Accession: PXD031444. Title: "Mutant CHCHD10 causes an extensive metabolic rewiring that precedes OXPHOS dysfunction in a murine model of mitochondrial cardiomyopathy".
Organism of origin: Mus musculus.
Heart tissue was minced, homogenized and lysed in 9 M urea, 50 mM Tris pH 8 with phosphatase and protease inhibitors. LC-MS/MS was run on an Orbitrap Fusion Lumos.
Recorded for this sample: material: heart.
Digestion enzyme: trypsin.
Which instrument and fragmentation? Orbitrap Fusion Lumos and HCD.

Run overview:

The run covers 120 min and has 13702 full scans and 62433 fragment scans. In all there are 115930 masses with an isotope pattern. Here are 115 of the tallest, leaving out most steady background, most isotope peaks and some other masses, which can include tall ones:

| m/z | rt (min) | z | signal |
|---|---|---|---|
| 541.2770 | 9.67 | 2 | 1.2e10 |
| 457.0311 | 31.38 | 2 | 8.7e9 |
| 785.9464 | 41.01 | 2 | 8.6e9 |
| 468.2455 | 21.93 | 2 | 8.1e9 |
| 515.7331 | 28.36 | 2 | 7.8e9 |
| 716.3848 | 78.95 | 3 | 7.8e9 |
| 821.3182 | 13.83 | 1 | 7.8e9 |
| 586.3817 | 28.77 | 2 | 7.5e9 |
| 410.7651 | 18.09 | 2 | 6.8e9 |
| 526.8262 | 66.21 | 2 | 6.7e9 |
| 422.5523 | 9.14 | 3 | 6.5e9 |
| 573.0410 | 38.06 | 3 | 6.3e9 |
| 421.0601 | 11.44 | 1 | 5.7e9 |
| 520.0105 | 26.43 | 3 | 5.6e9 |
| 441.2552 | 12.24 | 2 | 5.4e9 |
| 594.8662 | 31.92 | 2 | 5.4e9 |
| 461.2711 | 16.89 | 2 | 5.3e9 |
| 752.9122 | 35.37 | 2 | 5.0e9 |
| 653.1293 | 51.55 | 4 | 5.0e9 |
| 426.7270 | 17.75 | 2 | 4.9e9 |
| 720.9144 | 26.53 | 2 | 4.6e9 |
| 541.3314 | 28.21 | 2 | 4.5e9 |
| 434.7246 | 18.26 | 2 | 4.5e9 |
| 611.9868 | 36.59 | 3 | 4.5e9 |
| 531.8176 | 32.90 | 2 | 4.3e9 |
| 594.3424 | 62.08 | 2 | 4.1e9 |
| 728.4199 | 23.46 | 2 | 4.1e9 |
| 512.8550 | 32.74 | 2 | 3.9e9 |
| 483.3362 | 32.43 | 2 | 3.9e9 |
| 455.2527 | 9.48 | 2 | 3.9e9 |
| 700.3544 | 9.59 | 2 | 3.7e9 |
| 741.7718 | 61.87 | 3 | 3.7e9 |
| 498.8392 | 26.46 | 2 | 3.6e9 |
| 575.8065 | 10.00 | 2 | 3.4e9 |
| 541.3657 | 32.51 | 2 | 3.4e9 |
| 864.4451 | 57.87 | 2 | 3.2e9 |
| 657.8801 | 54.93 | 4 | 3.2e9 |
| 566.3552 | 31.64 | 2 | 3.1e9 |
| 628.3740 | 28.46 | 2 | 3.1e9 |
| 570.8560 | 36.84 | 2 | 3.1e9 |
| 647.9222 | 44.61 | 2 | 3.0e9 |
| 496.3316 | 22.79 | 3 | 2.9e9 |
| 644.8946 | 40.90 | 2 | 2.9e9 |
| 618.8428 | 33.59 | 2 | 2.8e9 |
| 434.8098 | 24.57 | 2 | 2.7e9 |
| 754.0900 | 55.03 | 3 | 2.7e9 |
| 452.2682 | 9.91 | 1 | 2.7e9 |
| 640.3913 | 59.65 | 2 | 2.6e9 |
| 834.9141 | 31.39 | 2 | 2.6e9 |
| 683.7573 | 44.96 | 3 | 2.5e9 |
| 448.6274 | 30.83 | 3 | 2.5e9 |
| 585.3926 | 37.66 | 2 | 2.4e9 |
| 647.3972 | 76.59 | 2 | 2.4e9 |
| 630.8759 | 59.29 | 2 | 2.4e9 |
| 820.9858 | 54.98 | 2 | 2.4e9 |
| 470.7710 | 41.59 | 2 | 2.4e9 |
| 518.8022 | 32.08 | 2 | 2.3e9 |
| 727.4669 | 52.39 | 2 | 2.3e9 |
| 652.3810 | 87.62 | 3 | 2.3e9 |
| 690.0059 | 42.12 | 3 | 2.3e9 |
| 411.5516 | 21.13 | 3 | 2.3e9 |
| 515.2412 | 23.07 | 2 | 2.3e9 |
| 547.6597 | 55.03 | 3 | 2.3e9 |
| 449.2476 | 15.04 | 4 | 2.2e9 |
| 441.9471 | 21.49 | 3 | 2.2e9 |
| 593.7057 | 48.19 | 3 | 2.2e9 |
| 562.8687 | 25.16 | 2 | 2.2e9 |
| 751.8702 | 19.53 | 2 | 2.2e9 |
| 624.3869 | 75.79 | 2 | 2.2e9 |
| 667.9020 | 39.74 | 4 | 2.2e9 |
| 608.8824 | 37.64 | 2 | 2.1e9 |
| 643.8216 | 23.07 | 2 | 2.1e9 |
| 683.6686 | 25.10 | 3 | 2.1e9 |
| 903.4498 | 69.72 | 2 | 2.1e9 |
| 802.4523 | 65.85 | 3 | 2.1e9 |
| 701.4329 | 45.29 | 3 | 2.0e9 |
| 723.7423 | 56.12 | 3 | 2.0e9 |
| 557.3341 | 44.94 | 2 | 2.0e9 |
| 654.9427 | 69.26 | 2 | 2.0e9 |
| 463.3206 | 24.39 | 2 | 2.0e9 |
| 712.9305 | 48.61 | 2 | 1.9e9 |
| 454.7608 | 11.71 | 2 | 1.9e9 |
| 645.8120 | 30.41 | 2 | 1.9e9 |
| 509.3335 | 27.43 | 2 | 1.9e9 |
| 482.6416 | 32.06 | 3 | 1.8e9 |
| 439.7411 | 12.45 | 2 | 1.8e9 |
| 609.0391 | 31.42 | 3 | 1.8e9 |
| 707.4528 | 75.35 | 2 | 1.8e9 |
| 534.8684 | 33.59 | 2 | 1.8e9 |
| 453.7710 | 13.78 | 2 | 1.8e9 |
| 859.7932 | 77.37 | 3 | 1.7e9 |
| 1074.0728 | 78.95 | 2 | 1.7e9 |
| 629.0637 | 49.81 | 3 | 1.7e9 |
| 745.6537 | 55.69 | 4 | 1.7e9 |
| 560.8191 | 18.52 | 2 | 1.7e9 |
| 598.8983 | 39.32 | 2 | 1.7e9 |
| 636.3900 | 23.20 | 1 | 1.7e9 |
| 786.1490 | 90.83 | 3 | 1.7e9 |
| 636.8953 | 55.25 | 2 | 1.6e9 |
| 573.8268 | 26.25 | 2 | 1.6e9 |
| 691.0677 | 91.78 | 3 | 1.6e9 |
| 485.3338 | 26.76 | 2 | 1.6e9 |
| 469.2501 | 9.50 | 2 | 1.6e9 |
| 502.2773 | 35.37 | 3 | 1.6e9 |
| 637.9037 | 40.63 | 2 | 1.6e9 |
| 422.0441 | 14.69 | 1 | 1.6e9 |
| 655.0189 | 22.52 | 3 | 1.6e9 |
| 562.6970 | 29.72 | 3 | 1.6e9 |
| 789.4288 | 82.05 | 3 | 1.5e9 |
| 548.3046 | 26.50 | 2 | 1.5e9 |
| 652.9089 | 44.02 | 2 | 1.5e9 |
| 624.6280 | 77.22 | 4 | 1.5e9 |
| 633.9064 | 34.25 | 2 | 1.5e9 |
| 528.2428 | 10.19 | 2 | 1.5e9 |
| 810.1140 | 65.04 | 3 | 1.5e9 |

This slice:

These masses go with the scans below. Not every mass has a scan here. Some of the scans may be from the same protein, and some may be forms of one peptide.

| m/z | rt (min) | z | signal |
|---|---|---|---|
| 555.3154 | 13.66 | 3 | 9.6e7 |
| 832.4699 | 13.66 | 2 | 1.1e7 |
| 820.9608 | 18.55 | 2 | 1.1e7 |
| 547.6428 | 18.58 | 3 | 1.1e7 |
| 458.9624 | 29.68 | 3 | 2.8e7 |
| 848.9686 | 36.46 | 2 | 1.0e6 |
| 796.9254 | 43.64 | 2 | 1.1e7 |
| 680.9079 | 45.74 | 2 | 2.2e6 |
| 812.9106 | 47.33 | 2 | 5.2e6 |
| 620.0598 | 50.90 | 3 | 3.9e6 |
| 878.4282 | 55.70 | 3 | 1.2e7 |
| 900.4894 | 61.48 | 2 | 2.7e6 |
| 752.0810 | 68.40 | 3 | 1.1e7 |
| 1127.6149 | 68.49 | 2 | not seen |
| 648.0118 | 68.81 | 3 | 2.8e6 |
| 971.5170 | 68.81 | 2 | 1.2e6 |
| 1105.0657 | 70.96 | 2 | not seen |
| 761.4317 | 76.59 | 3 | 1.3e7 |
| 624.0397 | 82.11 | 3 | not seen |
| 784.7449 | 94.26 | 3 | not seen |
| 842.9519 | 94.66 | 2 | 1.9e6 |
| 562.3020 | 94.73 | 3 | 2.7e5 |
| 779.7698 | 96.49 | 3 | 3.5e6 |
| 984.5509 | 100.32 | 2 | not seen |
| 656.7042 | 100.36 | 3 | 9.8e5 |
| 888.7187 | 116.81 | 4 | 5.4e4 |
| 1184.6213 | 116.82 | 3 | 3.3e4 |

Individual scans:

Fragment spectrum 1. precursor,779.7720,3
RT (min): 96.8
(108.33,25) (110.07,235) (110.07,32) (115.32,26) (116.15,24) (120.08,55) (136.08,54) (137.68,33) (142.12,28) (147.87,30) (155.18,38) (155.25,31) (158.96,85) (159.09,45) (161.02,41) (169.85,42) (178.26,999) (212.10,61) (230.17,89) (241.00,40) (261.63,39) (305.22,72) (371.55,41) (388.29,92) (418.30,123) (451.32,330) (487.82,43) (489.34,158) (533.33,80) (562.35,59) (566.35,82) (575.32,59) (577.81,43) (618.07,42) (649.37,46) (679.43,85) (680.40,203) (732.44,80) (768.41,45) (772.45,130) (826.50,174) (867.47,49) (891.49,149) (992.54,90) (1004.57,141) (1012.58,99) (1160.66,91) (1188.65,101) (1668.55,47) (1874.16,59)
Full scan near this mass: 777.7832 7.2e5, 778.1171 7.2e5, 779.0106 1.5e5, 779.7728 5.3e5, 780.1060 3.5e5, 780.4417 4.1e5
Assignments: 110.07 H immonium | 120.08 F immonium | 136.08 Y immonium | 159.09 W immonium | 305.22 cleaved tag | 418.30 b1 | 451.32 y1 | 489.34 b2 | 566.35 y2 | 575.32 y6^2 | 679.43 y3 | 772.45 b5 | 826.50 y4 | 992.54 b7 | 1012.58 y5 | 1160.66 a9 | 1188.65 b9
Shortlist:
  [TMTpro]-IAPADYGPVHWFLDK[TMTpro]: near certain, 99%
Source protein: Obscurin (Obscn, A2AAJ9)

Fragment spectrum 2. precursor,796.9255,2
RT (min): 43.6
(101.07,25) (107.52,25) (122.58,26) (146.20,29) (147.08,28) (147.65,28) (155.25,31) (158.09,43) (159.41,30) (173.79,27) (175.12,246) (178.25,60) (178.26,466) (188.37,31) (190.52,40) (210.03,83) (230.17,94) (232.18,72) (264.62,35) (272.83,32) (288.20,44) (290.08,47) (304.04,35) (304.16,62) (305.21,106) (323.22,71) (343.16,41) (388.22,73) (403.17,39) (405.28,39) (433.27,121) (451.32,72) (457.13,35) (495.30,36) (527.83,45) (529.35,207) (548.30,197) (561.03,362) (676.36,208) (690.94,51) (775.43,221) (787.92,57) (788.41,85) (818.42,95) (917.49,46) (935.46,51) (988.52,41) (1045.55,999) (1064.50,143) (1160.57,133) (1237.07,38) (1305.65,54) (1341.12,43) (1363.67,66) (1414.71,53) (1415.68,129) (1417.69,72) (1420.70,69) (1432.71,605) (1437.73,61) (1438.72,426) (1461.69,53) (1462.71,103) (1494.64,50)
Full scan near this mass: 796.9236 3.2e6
Assignments: 101.07 Q immonium | 158.09 y1-17 | 175.12 y1 | 288.20 y2 | 290.08 int(C[Carbamidomethyl]E) | 305.21 cleaved tag | 343.16 int(DGAV) | 403.17 int(C[Carbamidomethyl]EL) | 405.28 a1 | 433.27 b1 | 529.35 y4 | 548.30 b2 | 676.36 b4 | 775.43 b5 | 787.92 precursor-18^2 | 788.41 precursor-17^2 | 818.42 y6 | 917.49 y7 | 935.46 b6 | 988.52 y8 | 1045.55 y9 | 1064.50 b7 | 1160.57 y10 | 1305.65 b9
Shortlist:
  [TMTpro]-QDGAVC[Carbamidomethyl]ELQIR: near certain, 99%
Source protein: Obscurin (Obscn, A2AAJ9)

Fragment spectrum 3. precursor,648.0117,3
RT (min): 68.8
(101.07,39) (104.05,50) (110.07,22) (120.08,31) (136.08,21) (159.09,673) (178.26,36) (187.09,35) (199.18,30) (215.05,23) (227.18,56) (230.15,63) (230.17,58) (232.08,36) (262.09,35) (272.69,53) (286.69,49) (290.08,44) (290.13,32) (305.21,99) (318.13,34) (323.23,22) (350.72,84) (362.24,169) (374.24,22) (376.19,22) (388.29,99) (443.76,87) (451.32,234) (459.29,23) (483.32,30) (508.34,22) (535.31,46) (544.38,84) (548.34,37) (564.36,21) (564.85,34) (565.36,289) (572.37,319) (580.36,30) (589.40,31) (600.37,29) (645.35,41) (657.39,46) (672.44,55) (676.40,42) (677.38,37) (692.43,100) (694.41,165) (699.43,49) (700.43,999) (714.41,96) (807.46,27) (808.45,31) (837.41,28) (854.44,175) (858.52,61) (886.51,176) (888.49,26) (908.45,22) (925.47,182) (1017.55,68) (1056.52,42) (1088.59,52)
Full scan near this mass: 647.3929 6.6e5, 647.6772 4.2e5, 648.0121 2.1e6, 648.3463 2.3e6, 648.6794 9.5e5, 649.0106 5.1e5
Assignments: 101.07 Q immonium | 104.05 M immonium | 159.09 W immonium | 232.08 int(AC[Carbamidomethyl]) | 262.09 int(C[Carbamidomethyl]E-28) | 290.08 int(C[Carbamidomethyl]E) | 290.13 int(WM-28) | 305.21 cleaved tag | 318.13 int(WM) | 362.24 b1 | 451.32 y1 | 459.29 b2 | 544.38 a3 | 548.34 y2-17 | 565.36 y2 | 572.37 b3 | 672.44 a4 | 676.40 y3-18 | 677.38 y3-17 | 694.41 y3 | 700.43 b4 | 837.41 y4-17 | 854.44 y4 | 858.52 a5 | 886.51 b5 | 908.45 y5-17 | 925.47 y5 | 1017.55 b6 | 1056.52 y6 | 1088.59 b7
Shortlist:
  [TMTpro]-GPIQWMAC[Carbamidomethyl]ENK[TMTpro]: near certain, 99%
Source protein: Voltage-dependent calcium channel subunit alpha-2/delta-1 (Cacna2d1, O08532)

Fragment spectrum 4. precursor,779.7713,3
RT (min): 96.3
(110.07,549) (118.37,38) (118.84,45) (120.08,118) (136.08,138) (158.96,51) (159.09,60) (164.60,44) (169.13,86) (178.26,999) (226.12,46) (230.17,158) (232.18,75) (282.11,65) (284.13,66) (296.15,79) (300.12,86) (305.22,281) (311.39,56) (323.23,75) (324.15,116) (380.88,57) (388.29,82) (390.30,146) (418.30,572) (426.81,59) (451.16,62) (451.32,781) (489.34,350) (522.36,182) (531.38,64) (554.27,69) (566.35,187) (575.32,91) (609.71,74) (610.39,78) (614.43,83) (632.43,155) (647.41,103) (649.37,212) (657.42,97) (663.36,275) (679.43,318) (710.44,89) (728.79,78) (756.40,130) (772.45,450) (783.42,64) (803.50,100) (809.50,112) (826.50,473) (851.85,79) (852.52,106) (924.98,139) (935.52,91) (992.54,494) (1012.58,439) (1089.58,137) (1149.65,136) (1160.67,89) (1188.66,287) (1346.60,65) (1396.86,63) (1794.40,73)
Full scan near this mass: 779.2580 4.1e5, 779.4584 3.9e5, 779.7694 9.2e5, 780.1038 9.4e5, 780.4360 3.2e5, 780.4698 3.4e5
The same precursor as scan 1. The peaks in common include scan 1's b7, b9, y1, y2, y3, y4, y5 and y6^2.
Assignments: 110.07 H immonium | 120.08 F immonium | 136.08 Y immonium | 159.09 W immonium | 284.13 int(PAD) | 296.15 int(HW-28) | 305.22 cleaved tag | 324.15 int(HW) | 390.30 a1 | 418.30 b1 | 451.32 y1 | 489.34 b2 | 566.35 y2 | 575.32 y6^2 | 657.42 b4 | 663.36 b10^2 | 679.43 y3 | 756.40 b11^2 | 772.45 b5 | 783.42 y10^2 | 826.50 y4 | 924.98 y13^2 | 935.52 b6 | 992.54 b7 | 1012.58 y5 | 1089.58 b8 | 1149.65 y6 | 1160.67 a9 | 1188.66 b9
Shortlist:
  [TMTpro]-IAPADYGPVHWFLDK[TMTpro]: near certain, 99%
Source protein: Obscurin (Obscn, A2AAJ9)

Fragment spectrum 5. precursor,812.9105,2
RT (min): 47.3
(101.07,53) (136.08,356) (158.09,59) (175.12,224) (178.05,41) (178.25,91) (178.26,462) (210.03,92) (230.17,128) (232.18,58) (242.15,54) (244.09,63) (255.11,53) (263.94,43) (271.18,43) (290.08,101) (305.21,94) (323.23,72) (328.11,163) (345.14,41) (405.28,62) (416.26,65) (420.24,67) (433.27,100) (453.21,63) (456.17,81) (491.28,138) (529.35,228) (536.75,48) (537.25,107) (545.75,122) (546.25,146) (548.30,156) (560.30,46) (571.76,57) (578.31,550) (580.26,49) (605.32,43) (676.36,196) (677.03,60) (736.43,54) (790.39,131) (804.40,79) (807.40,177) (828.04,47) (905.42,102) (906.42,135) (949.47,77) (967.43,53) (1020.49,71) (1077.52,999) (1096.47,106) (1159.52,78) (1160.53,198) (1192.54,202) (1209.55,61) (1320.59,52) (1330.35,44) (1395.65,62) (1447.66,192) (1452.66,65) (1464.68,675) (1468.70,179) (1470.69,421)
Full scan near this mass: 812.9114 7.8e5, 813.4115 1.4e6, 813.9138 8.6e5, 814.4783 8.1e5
Assignments: 101.07 Q immonium | 158.09 y1-17 | 175.12 y1 | 244.09 int(DGA) | 271.18 y2-17 | 305.21 cleaved tag | 405.28 a1 | 416.26 y3 | 433.27 b1 | 529.35 y4 | 548.30 b2 | 605.32 b3 | 676.36 b4 | 804.40 precursor-17^2 | 807.40 b5 | 949.47 y7 | 967.43 b6 | 1020.49 y8 | 1077.52 y9 | 1096.47 b7 | 1192.54 y10 | 1209.55 b8 | 1320.59 b9-17
Shortlist:
  [TMTpro]-QDGAMC[Carbamidomethyl]ELQIR: near certain, 99%
Source protein: Obscurin (Obscn, A2AAJ9)

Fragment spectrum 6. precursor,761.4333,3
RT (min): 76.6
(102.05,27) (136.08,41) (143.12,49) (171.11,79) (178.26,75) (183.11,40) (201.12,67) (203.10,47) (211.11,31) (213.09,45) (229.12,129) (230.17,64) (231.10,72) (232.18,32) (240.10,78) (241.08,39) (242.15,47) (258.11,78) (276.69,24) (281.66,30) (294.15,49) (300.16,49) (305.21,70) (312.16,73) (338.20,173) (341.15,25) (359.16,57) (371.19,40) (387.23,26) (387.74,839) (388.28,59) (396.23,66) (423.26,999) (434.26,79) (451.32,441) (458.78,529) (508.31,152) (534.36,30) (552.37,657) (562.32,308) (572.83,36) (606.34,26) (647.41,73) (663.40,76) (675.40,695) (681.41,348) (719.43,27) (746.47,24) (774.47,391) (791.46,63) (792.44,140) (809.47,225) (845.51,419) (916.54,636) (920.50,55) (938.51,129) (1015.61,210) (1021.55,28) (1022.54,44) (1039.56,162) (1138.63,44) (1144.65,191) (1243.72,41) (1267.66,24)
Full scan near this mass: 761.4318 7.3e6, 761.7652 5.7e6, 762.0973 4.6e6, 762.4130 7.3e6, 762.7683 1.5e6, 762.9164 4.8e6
Assignments: 102.05 E immonium | 143.12 int(VA-28) | 171.11 int(VA) | 183.11 int(VT-18) | 201.12 int(VT) | 203.10 int(TE-28) | 211.11 int(VE-18) | 213.09 int(TE-18) | 229.12 int(VE) | 231.10 int(TE) | 240.10 int(EQ-18) | 242.15 int(QI) | 258.11 int(EQ) | 276.69 y2^2 | 300.16 int(AVE) | 305.21 cleaved tag | 341.15 int(TEQ-18) | 359.16 int(TEQ) | 371.19 int(AAVE) | 396.23 y4-18^2 | 434.26 b1 | 451.32 y1 | 534.36 y2-18 | 552.37 y2 | 562.32 b2 | 647.41 a3 | 663.40 y3-18 | 675.40 b3 | 681.41 y3 | 746.47 a4 | 774.47 b4 | 791.46 y4-18 | 792.44 y4-17 | 809.47 y4 | 845.51 b5 | 916.54 b6 | 920.50 y5-18 | 938.51 y5 | 1015.61 b7 | 1021.55 y6-18 | 1022.54 y6-17 | 1039.56 y6 | 1138.63 y7 | 1144.65 b8 | 1243.72 b9 | 1267.66 y8
Shortlist:
  [TMTpro]-EQIVAAVEVTEQETK[TMTpro]: near certain, 99%
Source protein: a variant or close relative of Obscurin (Obscn, A2AAJ9)

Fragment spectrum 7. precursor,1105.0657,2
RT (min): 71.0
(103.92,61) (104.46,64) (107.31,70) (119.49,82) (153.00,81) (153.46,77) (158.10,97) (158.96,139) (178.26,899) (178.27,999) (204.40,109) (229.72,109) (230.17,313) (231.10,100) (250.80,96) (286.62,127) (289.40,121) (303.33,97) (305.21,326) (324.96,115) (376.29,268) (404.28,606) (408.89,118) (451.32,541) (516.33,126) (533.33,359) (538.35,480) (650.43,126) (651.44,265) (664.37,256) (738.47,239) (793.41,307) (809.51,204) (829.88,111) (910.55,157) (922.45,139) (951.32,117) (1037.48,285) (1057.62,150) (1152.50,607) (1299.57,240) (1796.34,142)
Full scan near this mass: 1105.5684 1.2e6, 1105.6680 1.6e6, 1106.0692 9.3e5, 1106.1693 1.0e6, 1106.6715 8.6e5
Assignments: 305.21 cleaved tag | 376.29 a1 | 404.28 b1 | 451.32 y1 | 533.33 b2 | 538.35 y2 | 651.44 y3 | 664.37 b3 | 738.47 y4 | 793.41 b4 | 809.51 y5 | 910.55 y6 | 922.45 b5 | 1037.48 b6 | 1057.62 y7 | 1152.50 b7 | 1299.57 b8
Shortlist:
  [TMTpro]-VEMEEDDFTASLSK[TMTpro]: near certain, 99%
Source protein: Voltage-dependent calcium channel subunit alpha-2/delta-1 (Cacna2d1, O08532)

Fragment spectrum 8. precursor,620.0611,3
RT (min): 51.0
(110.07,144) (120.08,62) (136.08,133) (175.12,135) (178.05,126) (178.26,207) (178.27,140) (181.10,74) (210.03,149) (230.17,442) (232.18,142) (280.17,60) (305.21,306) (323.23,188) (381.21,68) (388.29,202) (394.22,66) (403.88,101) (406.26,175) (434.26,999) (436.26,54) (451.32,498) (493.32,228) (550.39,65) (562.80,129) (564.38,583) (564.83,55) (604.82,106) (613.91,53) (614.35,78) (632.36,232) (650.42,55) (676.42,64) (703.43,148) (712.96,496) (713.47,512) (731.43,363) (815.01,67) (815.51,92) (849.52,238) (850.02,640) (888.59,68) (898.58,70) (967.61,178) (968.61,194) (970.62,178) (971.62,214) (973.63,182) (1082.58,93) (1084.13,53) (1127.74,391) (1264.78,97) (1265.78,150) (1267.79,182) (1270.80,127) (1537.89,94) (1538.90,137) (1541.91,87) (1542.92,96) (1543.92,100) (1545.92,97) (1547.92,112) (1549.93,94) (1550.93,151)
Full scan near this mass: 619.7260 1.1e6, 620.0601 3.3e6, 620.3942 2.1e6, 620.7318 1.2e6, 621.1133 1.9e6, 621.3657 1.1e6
Assignments: 120.08 F immonium | 305.21 cleaved tag | 406.26 a1 | 434.26 b1 | 451.32 y1 | 564.38 y4^2 | 613.91 y5^2 | 614.35 b3-18 | 632.36 b3 | 703.43 a4 | 712.96 y7^2 | 713.47 y7^2 iso1 | 731.43 b4 | 1127.74 y4
Shortlist:
  [TMTpro]-EPTVPFK[TMTpro]K[TMTpro]: near certain, 98%
Source protein: Obscurin (Obscn, A2AAJ9)

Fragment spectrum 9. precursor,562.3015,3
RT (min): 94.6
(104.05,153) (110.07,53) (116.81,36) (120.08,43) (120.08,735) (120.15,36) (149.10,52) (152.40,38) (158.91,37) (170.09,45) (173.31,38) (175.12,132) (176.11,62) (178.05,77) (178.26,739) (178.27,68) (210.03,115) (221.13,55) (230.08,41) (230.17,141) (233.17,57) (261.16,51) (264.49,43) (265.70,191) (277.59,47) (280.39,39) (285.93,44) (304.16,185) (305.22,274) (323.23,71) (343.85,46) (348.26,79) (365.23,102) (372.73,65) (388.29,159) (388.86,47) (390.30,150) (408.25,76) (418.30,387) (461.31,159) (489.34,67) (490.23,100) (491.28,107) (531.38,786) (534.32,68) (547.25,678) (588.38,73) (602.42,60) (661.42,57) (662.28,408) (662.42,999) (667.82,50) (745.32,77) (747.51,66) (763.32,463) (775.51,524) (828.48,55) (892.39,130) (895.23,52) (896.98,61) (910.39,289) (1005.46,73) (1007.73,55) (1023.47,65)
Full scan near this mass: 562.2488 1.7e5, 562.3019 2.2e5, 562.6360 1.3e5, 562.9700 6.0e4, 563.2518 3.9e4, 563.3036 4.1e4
Assignments: 104.05 M immonium | 120.08 F immonium | 175.12 y1 | 230.08 int(DGG) | 233.17 int(LF-28) | 261.16 int(LF) | 304.16 y2 | 305.22 cleaved tag | 390.30 a1 | 418.30 b1 | 490.23 y4 | 531.38 b2 | 547.25 y5 | 662.28 y6 | 662.42 b3 | 745.32 y7-18 | 747.51 a4 | 763.32 y7 | 775.51 b4 | 892.39 y8-18 | 910.39 y8 | 1005.46 y9-18 | 1023.47 y9
Shortlist:
  [TMTpro]-IIMLFTDGGEER: near certain, 99%
Source protein: Voltage-dependent calcium channel subunit alpha-2/delta-1 (Cacna2d1, O08532)

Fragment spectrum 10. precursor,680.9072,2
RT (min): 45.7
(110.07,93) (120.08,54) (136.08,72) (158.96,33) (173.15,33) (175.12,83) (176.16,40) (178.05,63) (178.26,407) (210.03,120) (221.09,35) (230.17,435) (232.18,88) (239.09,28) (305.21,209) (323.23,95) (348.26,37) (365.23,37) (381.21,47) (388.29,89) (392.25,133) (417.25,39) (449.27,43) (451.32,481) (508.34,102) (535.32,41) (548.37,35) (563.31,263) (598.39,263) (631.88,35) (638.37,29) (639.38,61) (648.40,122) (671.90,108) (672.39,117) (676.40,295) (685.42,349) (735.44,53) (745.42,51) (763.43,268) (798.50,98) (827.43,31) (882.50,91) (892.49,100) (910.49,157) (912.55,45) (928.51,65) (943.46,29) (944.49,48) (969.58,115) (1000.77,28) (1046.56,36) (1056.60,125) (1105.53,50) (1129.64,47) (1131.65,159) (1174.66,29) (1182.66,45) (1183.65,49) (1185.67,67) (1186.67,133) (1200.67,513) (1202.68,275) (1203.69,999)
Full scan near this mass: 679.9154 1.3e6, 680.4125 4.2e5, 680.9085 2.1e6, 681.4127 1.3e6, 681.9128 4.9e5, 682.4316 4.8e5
Assignments: 120.08 F immonium | 305.21 cleaved tag | 392.25 b1 | 449.27 b2 | 451.32 y1 | 535.32 a3 | 563.31 b3 | 598.39 y2 | 648.40 a4 | 671.90 precursor-18^2 | 672.39 precursor-17^2 | 676.40 b4 | 685.42 y3 | 735.44 a5 | 745.42 b5-18 | 763.43 b5 | 798.50 y4 | 882.50 a6 | 892.49 b6-18 | 910.49 b6 | 912.55 y5 | 969.58 y6
Shortlist:
  [TMTpro]-SGNLSFK[TMTpro]: near certain, 99%
Source protein: Glucosamine-6-phosphate deaminase 2 (Gnpda2, Q9CRC9)

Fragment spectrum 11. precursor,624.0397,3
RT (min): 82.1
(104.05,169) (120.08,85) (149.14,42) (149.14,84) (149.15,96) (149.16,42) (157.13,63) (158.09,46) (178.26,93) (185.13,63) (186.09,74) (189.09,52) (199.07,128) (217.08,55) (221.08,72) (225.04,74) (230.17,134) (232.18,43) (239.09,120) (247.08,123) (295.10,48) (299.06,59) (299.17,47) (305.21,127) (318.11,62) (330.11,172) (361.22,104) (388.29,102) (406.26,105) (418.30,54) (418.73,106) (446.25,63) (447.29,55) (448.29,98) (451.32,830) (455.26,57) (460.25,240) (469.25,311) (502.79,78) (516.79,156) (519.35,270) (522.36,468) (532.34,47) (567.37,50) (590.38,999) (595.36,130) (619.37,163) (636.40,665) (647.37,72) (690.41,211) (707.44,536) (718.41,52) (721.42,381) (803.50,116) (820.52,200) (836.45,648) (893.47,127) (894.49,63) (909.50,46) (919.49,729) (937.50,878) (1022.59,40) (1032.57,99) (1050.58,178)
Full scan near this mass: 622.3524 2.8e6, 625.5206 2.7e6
Assignments: 104.05 M immonium | 157.13 int(LA-28) | 158.09 int(AN-28) | 185.13 int(LA) | 186.09 int(AN) | 189.09 int(DT-28) | 199.07 int(DT-18) | 217.08 int(DT) | 247.08 int(MD) | 299.17 int(LAN) | 305.21 cleaved tag | 318.11 int(AMD) | 406.26 b1 | 451.32 y1 | 519.35 b2 | 522.36 y2 | 590.38 b3 | 619.37 y3-17 | 636.40 y3 | 690.41 y4-17 | 707.44 y4 | 721.42 b4 | 803.50 y5-17 | 820.52 y5 | 836.45 b5 | 909.50 a6 | 919.49 b6-18 | 937.50 b6 | 1022.59 a7 | 1032.57 b7-18 | 1050.58 b7
Shortlist:
  [TMTpro]-TLAMDTILANAK[TMTpro]: near certain, 99%
Source protein: Glucosamine-6-phosphate deaminase 2 (Gnpda2, Q9CRC9)

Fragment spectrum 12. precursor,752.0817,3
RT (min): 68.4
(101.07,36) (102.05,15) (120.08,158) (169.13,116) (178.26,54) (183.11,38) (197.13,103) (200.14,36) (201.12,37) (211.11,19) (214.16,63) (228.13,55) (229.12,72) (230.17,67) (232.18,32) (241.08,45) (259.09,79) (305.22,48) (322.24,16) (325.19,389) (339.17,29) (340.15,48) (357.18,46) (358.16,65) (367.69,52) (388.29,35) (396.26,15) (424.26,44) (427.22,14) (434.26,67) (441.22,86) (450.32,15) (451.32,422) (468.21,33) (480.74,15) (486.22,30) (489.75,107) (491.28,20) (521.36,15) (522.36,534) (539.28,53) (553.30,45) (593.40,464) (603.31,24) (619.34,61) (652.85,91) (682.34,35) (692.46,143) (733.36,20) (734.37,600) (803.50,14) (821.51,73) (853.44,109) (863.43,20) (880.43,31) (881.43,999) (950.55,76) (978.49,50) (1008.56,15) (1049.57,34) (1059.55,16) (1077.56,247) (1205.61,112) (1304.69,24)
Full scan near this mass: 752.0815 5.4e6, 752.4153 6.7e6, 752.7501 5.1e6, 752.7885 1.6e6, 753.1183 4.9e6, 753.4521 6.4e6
Assignments: 101.07 Q immonium | 102.05 E immonium | 120.08 F immonium | 169.13 int(PV-28) | 197.13 int(PV) | 200.14 int(VQ-28) | 201.12 int(VE-28) | 211.11 int(VE-18) | 228.13 int(VQ) | 229.12 int(VE) | 241.08 int(EE-18) | 259.09 int(EE) | 305.22 cleaved tag | 325.19 int(PVQ) | 339.17 int(QVE-18) | 340.15 int(VEE-18) | 357.18 int(QVE) | 358.16 int(VEE) | 424.26 int(PVQV) | 434.26 b1 | 451.32 y1 | 486.22 int(QVEE) | 491.28 b2 | 522.36 y2 | 553.30 int(PVQVE) | 593.40 y3 | 619.34 b3 | 682.34 int(PVQVEE) | 692.46 y4 | 734.37 b4 | 803.50 y5-18 | 821.51 y5 | 853.44 a5 | 863.43 b5-18 | 881.43 b5 | 950.55 y6 | 978.49 b6 | 1049.57 a7 | 1059.55 b7-18 | 1077.56 b7 | 1205.61 b8 | 1304.69 b9
Shortlist:
  [TMTpro]-EGQDFPVQVEEVAAK[TMTpro]: near certain, 99%
Source protein: Obscurin (Obscn, A2AAJ9)

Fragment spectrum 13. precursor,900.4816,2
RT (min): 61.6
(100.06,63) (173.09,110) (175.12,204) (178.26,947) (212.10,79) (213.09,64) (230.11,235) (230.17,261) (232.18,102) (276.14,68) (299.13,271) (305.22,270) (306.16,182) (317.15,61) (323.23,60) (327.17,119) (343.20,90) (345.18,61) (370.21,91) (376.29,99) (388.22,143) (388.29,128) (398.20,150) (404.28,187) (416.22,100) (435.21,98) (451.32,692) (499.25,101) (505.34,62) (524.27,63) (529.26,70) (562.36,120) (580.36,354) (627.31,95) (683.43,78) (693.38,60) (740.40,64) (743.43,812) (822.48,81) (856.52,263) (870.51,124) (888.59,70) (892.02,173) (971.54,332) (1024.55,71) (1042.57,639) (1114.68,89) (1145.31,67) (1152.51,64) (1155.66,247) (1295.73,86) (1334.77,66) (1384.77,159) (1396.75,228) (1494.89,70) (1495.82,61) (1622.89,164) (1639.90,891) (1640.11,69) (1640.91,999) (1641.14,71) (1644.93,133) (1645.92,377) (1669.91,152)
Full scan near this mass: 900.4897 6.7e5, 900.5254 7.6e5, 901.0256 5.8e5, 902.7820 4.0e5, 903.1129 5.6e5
Assignments: 173.09 b2 | 299.13 b4-18 | 305.22 cleaved tag | 317.15 b4 | 343.20 int(TQL) | 345.18 int(SGVT) | 388.22 a5 | 398.20 b5-18 | 416.22 b5 | 451.32 y1 | 499.25 b6-18 | 562.36 y2-18 | 580.36 y2 | 627.31 b7-18 | 740.40 b8-18 | 743.43 y3 | 971.54 y5 | 1042.57 y6 | 1155.66 y7 | 1384.77 y9
Shortlist:
  TASGVTQLADIYEK[TMTpro]: likely, 80%
  TAGSVTQLADIYEK[TMTpro]: long shot, 10%
Source protein: Voltage-dependent calcium channel subunit alpha-2/delta-1 (Cacna2d1, O08532), if the peptide is right

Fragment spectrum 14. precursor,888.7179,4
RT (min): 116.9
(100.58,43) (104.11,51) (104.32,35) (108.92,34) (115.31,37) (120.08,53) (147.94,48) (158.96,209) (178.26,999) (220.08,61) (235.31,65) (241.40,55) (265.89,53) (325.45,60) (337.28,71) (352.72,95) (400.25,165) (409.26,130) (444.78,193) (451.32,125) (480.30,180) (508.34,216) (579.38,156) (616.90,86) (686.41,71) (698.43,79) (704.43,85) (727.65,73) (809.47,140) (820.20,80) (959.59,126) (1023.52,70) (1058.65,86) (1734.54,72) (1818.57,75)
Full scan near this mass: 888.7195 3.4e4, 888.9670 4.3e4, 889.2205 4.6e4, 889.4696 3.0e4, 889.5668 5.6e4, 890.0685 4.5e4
Assignments: 120.08 F immonium | 451.32 y1 | 508.34 y2 | 579.38 y3 | 686.41 b4-18 | 704.43 b4 | 809.47 y5 | 959.59 b7 | 1058.65 b8
Shortlist:
  [TMTpro]-ALQSLAAVFSSSGYQGETDLNDAITEAGK[TMTpro]: very likely, 90%
Source protein: Sorting nexin-9 (Snx9, Q91VH2)

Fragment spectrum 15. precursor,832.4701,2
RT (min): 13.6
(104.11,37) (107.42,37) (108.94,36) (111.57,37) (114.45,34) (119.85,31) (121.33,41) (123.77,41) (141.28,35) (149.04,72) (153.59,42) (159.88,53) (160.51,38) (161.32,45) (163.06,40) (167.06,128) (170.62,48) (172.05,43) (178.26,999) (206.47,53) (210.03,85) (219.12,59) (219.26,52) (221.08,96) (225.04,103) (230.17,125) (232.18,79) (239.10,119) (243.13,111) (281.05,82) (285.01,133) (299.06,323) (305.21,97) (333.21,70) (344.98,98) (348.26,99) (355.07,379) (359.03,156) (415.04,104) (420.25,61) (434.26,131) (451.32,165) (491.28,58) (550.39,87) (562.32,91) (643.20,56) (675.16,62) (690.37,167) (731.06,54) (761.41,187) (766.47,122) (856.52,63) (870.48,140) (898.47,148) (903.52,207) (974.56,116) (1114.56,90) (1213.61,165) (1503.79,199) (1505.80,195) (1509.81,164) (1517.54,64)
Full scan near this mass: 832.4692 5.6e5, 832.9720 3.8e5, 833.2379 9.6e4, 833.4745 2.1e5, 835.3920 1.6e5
Assignments: 305.21 cleaved tag | 434.26 b1 | 451.32 y1 | 550.39 y2 | 562.32 b2 | 690.37 b3 | 761.41 b4 | 766.47 y4 | 870.48 a5 | 898.47 b5 | 903.52 y5 | 974.56 y6 | 1114.56 b7 | 1213.61 b8
Shortlist:
  [TMTpro]-EQQAHSEVK[TMTpro]: near certain, 99%
Source protein: Obscurin (Obscn, A2AAJ9)

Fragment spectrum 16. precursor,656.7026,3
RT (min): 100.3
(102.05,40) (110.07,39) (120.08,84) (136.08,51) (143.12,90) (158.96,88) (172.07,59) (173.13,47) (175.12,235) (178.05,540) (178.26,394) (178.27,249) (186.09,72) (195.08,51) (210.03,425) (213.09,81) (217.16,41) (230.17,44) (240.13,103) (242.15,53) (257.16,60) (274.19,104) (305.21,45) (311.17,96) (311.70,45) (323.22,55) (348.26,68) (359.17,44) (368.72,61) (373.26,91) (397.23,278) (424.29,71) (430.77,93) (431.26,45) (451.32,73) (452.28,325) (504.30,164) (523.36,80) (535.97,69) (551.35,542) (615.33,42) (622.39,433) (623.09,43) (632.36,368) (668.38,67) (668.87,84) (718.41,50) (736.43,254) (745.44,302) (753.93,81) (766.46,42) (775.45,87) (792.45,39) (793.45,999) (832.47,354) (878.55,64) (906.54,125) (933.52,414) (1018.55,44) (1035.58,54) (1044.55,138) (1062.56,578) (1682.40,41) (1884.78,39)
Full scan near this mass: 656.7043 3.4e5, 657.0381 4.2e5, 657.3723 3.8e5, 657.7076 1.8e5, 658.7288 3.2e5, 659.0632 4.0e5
Assignments: 102.05 E immonium | 120.08 F immonium | 172.07 int(NG) | 175.12 y1 | 186.09 int(AN) | 242.15 int(IQ) | 257.16 y2-17 | 274.19 y2 | 305.21 cleaved tag | 359.17 int(QMV) | 373.26 y3 | 424.29 a1 | 452.28 b1 | 504.30 y4 | 523.36 a2 | 551.35 b2 | 615.33 y5-17 | 622.39 b3 | 632.36 y5 | 736.43 b4 | 745.44 y6 | 775.45 b5-18 | 793.45 b5 | 832.47 y7 | 878.55 a6 | 906.54 b6 | 933.52 y8 | 1018.55 b7-17 | 1035.58 b7 | 1044.55 y9-18 | 1062.56 y9
Shortlist:
  [TMTpro]-FVANGIETSIQMVVR: near certain, 99%
Source protein: Obscurin (Obscn, A2AAJ9)

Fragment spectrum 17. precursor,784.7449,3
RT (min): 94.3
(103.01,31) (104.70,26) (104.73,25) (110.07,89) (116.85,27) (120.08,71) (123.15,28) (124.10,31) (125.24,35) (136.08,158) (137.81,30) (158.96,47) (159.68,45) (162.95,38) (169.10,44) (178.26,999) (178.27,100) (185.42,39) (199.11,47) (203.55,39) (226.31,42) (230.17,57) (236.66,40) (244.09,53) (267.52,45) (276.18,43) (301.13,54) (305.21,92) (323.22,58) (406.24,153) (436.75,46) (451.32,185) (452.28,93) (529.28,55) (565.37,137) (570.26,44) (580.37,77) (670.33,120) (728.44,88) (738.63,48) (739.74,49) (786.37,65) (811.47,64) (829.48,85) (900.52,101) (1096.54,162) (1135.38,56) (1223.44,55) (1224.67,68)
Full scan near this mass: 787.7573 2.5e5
Assignments: 120.08 F immonium | 136.08 Y immonium | 305.21 cleaved tag | 452.28 b1 | 565.37 b2 | 670.33 y5 | 728.44 b3 | 811.47 b4-18 | 829.48 b4 | 900.52 b5 | 1096.54 y9
Shortlist:
  [TMTpro]-FIYTALNEPTIDYGFQR: very likely, 90%
Source protein: Transcription factor COE2 (Ebf2, O08792) (or a close relative)

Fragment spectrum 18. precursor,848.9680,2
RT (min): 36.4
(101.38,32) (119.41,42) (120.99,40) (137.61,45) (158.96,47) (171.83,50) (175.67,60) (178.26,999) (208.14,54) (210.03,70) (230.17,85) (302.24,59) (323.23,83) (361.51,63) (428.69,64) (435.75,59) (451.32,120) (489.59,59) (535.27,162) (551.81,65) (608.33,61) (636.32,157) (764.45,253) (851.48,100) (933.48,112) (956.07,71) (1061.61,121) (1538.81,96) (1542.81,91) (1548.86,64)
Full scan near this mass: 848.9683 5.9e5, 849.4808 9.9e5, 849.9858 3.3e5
Assignments: 451.32 y1 | 535.27 b2 | 608.33 a3 | 636.32 b3 | 764.45 y4 | 851.48 y5 | 933.48 b6 | 1061.61 y7
Shortlist:
  [TMTpro]-DDTPLSPSEK[TMTpro]: near certain, 99%
Source protein: Obscurin (Obscn, A2AAJ9)

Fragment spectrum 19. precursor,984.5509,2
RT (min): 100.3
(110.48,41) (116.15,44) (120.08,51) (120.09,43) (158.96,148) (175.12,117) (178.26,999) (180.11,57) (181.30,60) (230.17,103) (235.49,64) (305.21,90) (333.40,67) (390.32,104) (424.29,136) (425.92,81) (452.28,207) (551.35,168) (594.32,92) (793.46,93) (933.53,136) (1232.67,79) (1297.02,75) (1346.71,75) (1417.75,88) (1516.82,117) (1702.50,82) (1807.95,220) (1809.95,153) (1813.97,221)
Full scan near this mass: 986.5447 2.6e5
The same neutral mass as scan 16, in a different charge state and at about the same time. The peaks in common include scan 16's b1, b2, b5, y1 and y8.
Assignments: 120.08 F immonium | 175.12 y1 | 305.21 cleaved tag | 424.29 a1 | 452.28 b1 | 551.35 b2 | 793.46 b5 | 933.53 y8 | 1232.67 y11 | 1346.71 y12 | 1417.75 y13 | 1516.82 y14
Shortlist:
  [TMTpro]-FVANGIETSIQMVVR: near certain, 99%
Source protein: Obscurin (Obscn, A2AAJ9)

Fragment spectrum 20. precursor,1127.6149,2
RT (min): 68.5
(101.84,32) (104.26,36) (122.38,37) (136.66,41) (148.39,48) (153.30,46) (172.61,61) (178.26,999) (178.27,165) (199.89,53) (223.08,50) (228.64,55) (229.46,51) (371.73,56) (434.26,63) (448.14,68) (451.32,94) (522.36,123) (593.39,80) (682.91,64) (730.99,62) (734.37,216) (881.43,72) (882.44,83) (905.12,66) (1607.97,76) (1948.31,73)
Same neutral mass as scan 12, at another charge and at about the same time. Shared peaks include that scan's b1, b4, b5, y1, y2 and y3.
Assignments: 434.26 b1 | 451.32 y1 | 522.36 y2 | 593.39 y3 | 734.37 b4 | 881.43 b5
Shortlist:
  [TMTpro]-EGQDFPVQVEEVAAK[TMTpro]: very likely, 90%
Source protein: Obscurin (Obscn, A2AAJ9)

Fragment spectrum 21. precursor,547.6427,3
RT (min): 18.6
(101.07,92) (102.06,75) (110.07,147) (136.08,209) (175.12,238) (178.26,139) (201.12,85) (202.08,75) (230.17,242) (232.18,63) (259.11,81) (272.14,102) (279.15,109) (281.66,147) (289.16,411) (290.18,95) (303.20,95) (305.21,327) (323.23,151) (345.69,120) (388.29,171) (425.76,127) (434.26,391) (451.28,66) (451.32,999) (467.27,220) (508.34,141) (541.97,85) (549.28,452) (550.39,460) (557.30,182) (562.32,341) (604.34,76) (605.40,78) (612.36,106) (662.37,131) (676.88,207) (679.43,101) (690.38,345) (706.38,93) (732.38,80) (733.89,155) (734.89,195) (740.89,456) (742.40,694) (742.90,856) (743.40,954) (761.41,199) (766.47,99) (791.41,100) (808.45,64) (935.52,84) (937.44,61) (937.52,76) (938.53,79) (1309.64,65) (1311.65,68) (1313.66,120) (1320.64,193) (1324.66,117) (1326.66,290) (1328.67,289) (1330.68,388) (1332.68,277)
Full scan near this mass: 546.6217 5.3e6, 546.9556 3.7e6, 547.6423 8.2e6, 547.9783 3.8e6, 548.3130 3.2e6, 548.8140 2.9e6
Assignments: 101.07 Q immonium | 102.06 E immonium | 305.21 cleaved tag | 434.26 b1 | 451.32 y1 | 467.27 y6-18^2 | 541.97 precursor-17^3 | 550.39 y2 | 562.32 b2 | 604.34 y8^2 | 679.43 y3 | 690.38 b3 | 743.40 b4-18 | 761.41 b4 | 766.47 y4
Shortlist:
  [TMTpro]-EQQANSEVK[TMTpro]: near certain, 99%
Source protein: Obscurin (Obscn, A2AAJ9)

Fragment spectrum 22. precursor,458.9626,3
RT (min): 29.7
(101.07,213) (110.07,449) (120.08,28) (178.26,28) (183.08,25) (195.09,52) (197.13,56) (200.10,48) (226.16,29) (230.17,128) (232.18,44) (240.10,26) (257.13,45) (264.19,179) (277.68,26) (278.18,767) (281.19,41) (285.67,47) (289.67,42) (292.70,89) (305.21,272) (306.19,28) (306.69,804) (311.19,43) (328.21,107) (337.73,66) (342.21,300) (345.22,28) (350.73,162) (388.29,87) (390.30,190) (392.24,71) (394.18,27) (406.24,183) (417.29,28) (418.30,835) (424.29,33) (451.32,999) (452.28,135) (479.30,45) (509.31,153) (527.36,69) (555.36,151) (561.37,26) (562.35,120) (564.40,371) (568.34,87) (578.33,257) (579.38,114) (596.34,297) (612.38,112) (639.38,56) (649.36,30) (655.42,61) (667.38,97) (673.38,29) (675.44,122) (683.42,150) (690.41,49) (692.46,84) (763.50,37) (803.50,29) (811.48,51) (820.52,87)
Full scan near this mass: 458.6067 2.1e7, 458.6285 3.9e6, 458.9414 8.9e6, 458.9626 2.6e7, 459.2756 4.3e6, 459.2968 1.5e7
Assignments: 101.07 Q immonium | 110.07 H immonium | 195.09 int(HG) | 200.10 int(AQ) | 226.16 y1^2 | 257.13 int(GAQ) | 278.18 b2^2 | 305.21 cleaved tag | 306.69 b3^2 | 342.21 b4^2 | 390.30 a1 | 394.18 int(HGAQ) | 406.24 b5^2 | 418.30 b1 | 451.32 y1 | 479.30 y6^2 | 527.36 a2 | 555.36 b2 | 564.40 y2 | 612.38 b3 | 655.42 a4 | 675.44 y3-17 | 683.42 b4 | 692.46 y3 | 763.50 y4 | 803.50 y5-17 | 811.48 b5 | 820.52 y5
Shortlist:
  [TMTpro]-LHGAQLK[TMTpro]: near certain, 99%
Source protein: Obscurin (Obscn, A2AAJ9)

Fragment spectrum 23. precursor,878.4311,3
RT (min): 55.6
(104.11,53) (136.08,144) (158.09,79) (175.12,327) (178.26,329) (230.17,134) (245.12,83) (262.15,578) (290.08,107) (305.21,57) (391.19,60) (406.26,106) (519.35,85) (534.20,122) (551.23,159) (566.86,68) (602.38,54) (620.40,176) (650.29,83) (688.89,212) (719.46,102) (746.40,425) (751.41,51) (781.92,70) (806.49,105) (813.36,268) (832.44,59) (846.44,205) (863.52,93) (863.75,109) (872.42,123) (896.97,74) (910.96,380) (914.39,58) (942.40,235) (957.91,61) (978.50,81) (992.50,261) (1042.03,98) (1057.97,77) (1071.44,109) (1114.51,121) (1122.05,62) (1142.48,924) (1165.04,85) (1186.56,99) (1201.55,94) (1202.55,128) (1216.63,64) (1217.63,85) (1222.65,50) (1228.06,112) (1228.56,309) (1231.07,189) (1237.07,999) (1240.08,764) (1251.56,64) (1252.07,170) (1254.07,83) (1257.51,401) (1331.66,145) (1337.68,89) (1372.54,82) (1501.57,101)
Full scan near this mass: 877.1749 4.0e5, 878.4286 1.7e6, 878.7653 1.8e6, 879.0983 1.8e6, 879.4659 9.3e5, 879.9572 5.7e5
Assignments: 136.08 Y immonium | 158.09 y1-17 | 175.12 y1 | 245.12 y2-17 | 262.15 y2 | 290.08 int(C[Carbamidomethyl]E) | 305.21 cleaved tag | 391.19 y3 | 406.26 b1 | 519.35 b2 | 534.20 y4-17 | 551.23 y4 | 566.86 b8^2 | 602.38 b3-18 | 620.40 b3 | 650.29 y5 | 688.89 b10^2 | 719.46 b4 | 746.40 b11^2 | 781.92 b12^2 | 806.49 b5 | 813.36 y6 | 846.44 b13^2 | 863.52 b6 | 872.42 precursor-18^3 | 910.96 b14^2 | 914.39 y15^2 | 942.40 y7 | 957.91 y16^2 | 992.50 b15^2 | 1042.03 b16^2 | 1057.97 y18^2 | 1071.44 y8 | 1114.51 y19^2 | 1122.05 b17^2 | 1142.48 y9 | 1186.56 b18^2 | 1257.51 y10 | 1372.54 y11 | 1501.57 y12
Shortlist:
  [TMTpro]-TLTVSGLREDDAEEYVC[Carbamidomethyl]ESR: near certain, 99%
Source protein: Obscurin (Obscn, A2AAJ9)

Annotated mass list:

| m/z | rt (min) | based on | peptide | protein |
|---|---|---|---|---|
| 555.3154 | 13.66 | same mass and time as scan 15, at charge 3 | [TMTpro]-EQQAHSEVK[TMTpro] | Obscn |
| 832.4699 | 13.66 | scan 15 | [TMTpro]-EQQAHSEVK[TMTpro] | Obscn |
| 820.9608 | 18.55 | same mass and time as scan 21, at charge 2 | [TMTpro]-EQQANSEVK[TMTpro] | Obscn |
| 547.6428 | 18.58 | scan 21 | [TMTpro]-EQQANSEVK[TMTpro] | Obscn |
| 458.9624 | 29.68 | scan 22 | [TMTpro]-LHGAQLK[TMTpro] | Obscn |
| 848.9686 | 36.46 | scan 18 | [TMTpro]-DDTPLSPSEK[TMTpro] | Obscn |
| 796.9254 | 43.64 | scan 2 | [TMTpro]-QDGAVC[Carbamidomethyl]ELQIR | Obscn |
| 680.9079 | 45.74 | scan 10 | [TMTpro]-SGNLSFK[TMTpro] | Gnpda2 |
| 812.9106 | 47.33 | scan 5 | [TMTpro]-QDGAMC[Carbamidomethyl]ELQIR | Obscn |
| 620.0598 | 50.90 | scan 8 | [TMTpro]-EPTVPFK[TMTpro]K[TMTpro] | Obscn |
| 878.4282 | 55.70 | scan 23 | [TMTpro]-TLTVSGLREDDAEEYVC[Carbamidomethyl]ESR | Obscn |
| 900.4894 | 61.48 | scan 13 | TASGVTQLADIYEK[TMTpro] (uncertain) | Cacna2d1, if the peptide is right |
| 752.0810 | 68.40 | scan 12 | [TMTpro]-EGQDFPVQVEEVAAK[TMTpro] | Obscn |
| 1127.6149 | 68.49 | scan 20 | [TMTpro]-EGQDFPVQVEEVAAK[TMTpro] | Obscn |
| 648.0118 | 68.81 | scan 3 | [TMTpro]-GPIQWMAC[Carbamidomethyl]ENK[TMTpro] | Cacna2d1 |
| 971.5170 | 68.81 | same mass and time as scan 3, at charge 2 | [TMTpro]-GPIQWMAC[Carbamidomethyl]ENK[TMTpro] | Cacna2d1 |
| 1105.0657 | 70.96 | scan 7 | [TMTpro]-VEMEEDDFTASLSK[TMTpro] | Cacna2d1 |
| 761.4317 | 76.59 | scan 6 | [TMTpro]-EQIVAAVEVTEQETK[TMTpro] | a variant or close relative of Obscn |
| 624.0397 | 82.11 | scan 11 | [TMTpro]-TLAMDTILANAK[TMTpro] | Gnpda2 |
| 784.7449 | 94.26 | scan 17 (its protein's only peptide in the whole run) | [TMTpro]-FIYTALNEPTIDYGFQR | Ebf2 (or a close relative) (rests on one peptide) |
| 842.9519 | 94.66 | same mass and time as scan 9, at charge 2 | [TMTpro]-IIMLFTDGGEER | Cacna2d1 |
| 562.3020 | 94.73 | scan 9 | [TMTpro]-IIMLFTDGGEER | Cacna2d1 |
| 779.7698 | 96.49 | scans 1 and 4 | [TMTpro]-IAPADYGPVHWFLDK[TMTpro] | Obscn |
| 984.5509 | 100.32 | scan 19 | [TMTpro]-FVANGIETSIQMVVR | Obscn |
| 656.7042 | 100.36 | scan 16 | [TMTpro]-FVANGIETSIQMVVR | Obscn |
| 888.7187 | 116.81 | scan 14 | [TMTpro]-ALQSLAAVFSSSGYQGETDLNDAITEAGK[TMTpro] | Snx9 |
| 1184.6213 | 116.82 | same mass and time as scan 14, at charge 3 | [TMTpro]-ALQSLAAVFSSSGYQGETDLNDAITEAGK[TMTpro] | Snx9 |

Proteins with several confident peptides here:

- Scans 1, 2, 4, 5, 6, 8, 12, 15, 16, 18, 19, 20, 21, 22 and 23: 12 peptides of Obscurin (Obscn, A2AAJ9) or of its close relatives.
- Scans 3, 7 and 9: 3 peptides of Voltage-dependent calcium channel subunit alpha-2/delta-1 (Cacna2d1, O08532). These scans cover residues 357-368, 397-407 and 958-971 of its 1103 residues. Scan 13 may belong here too.
- Scans 10 and 11: 2 peptides of Glucosamine-6-phosphate deaminase 2 (Gnpda2, Q9CRC9). These scans cover residues 58-64 and 161-172 of its 276 residues.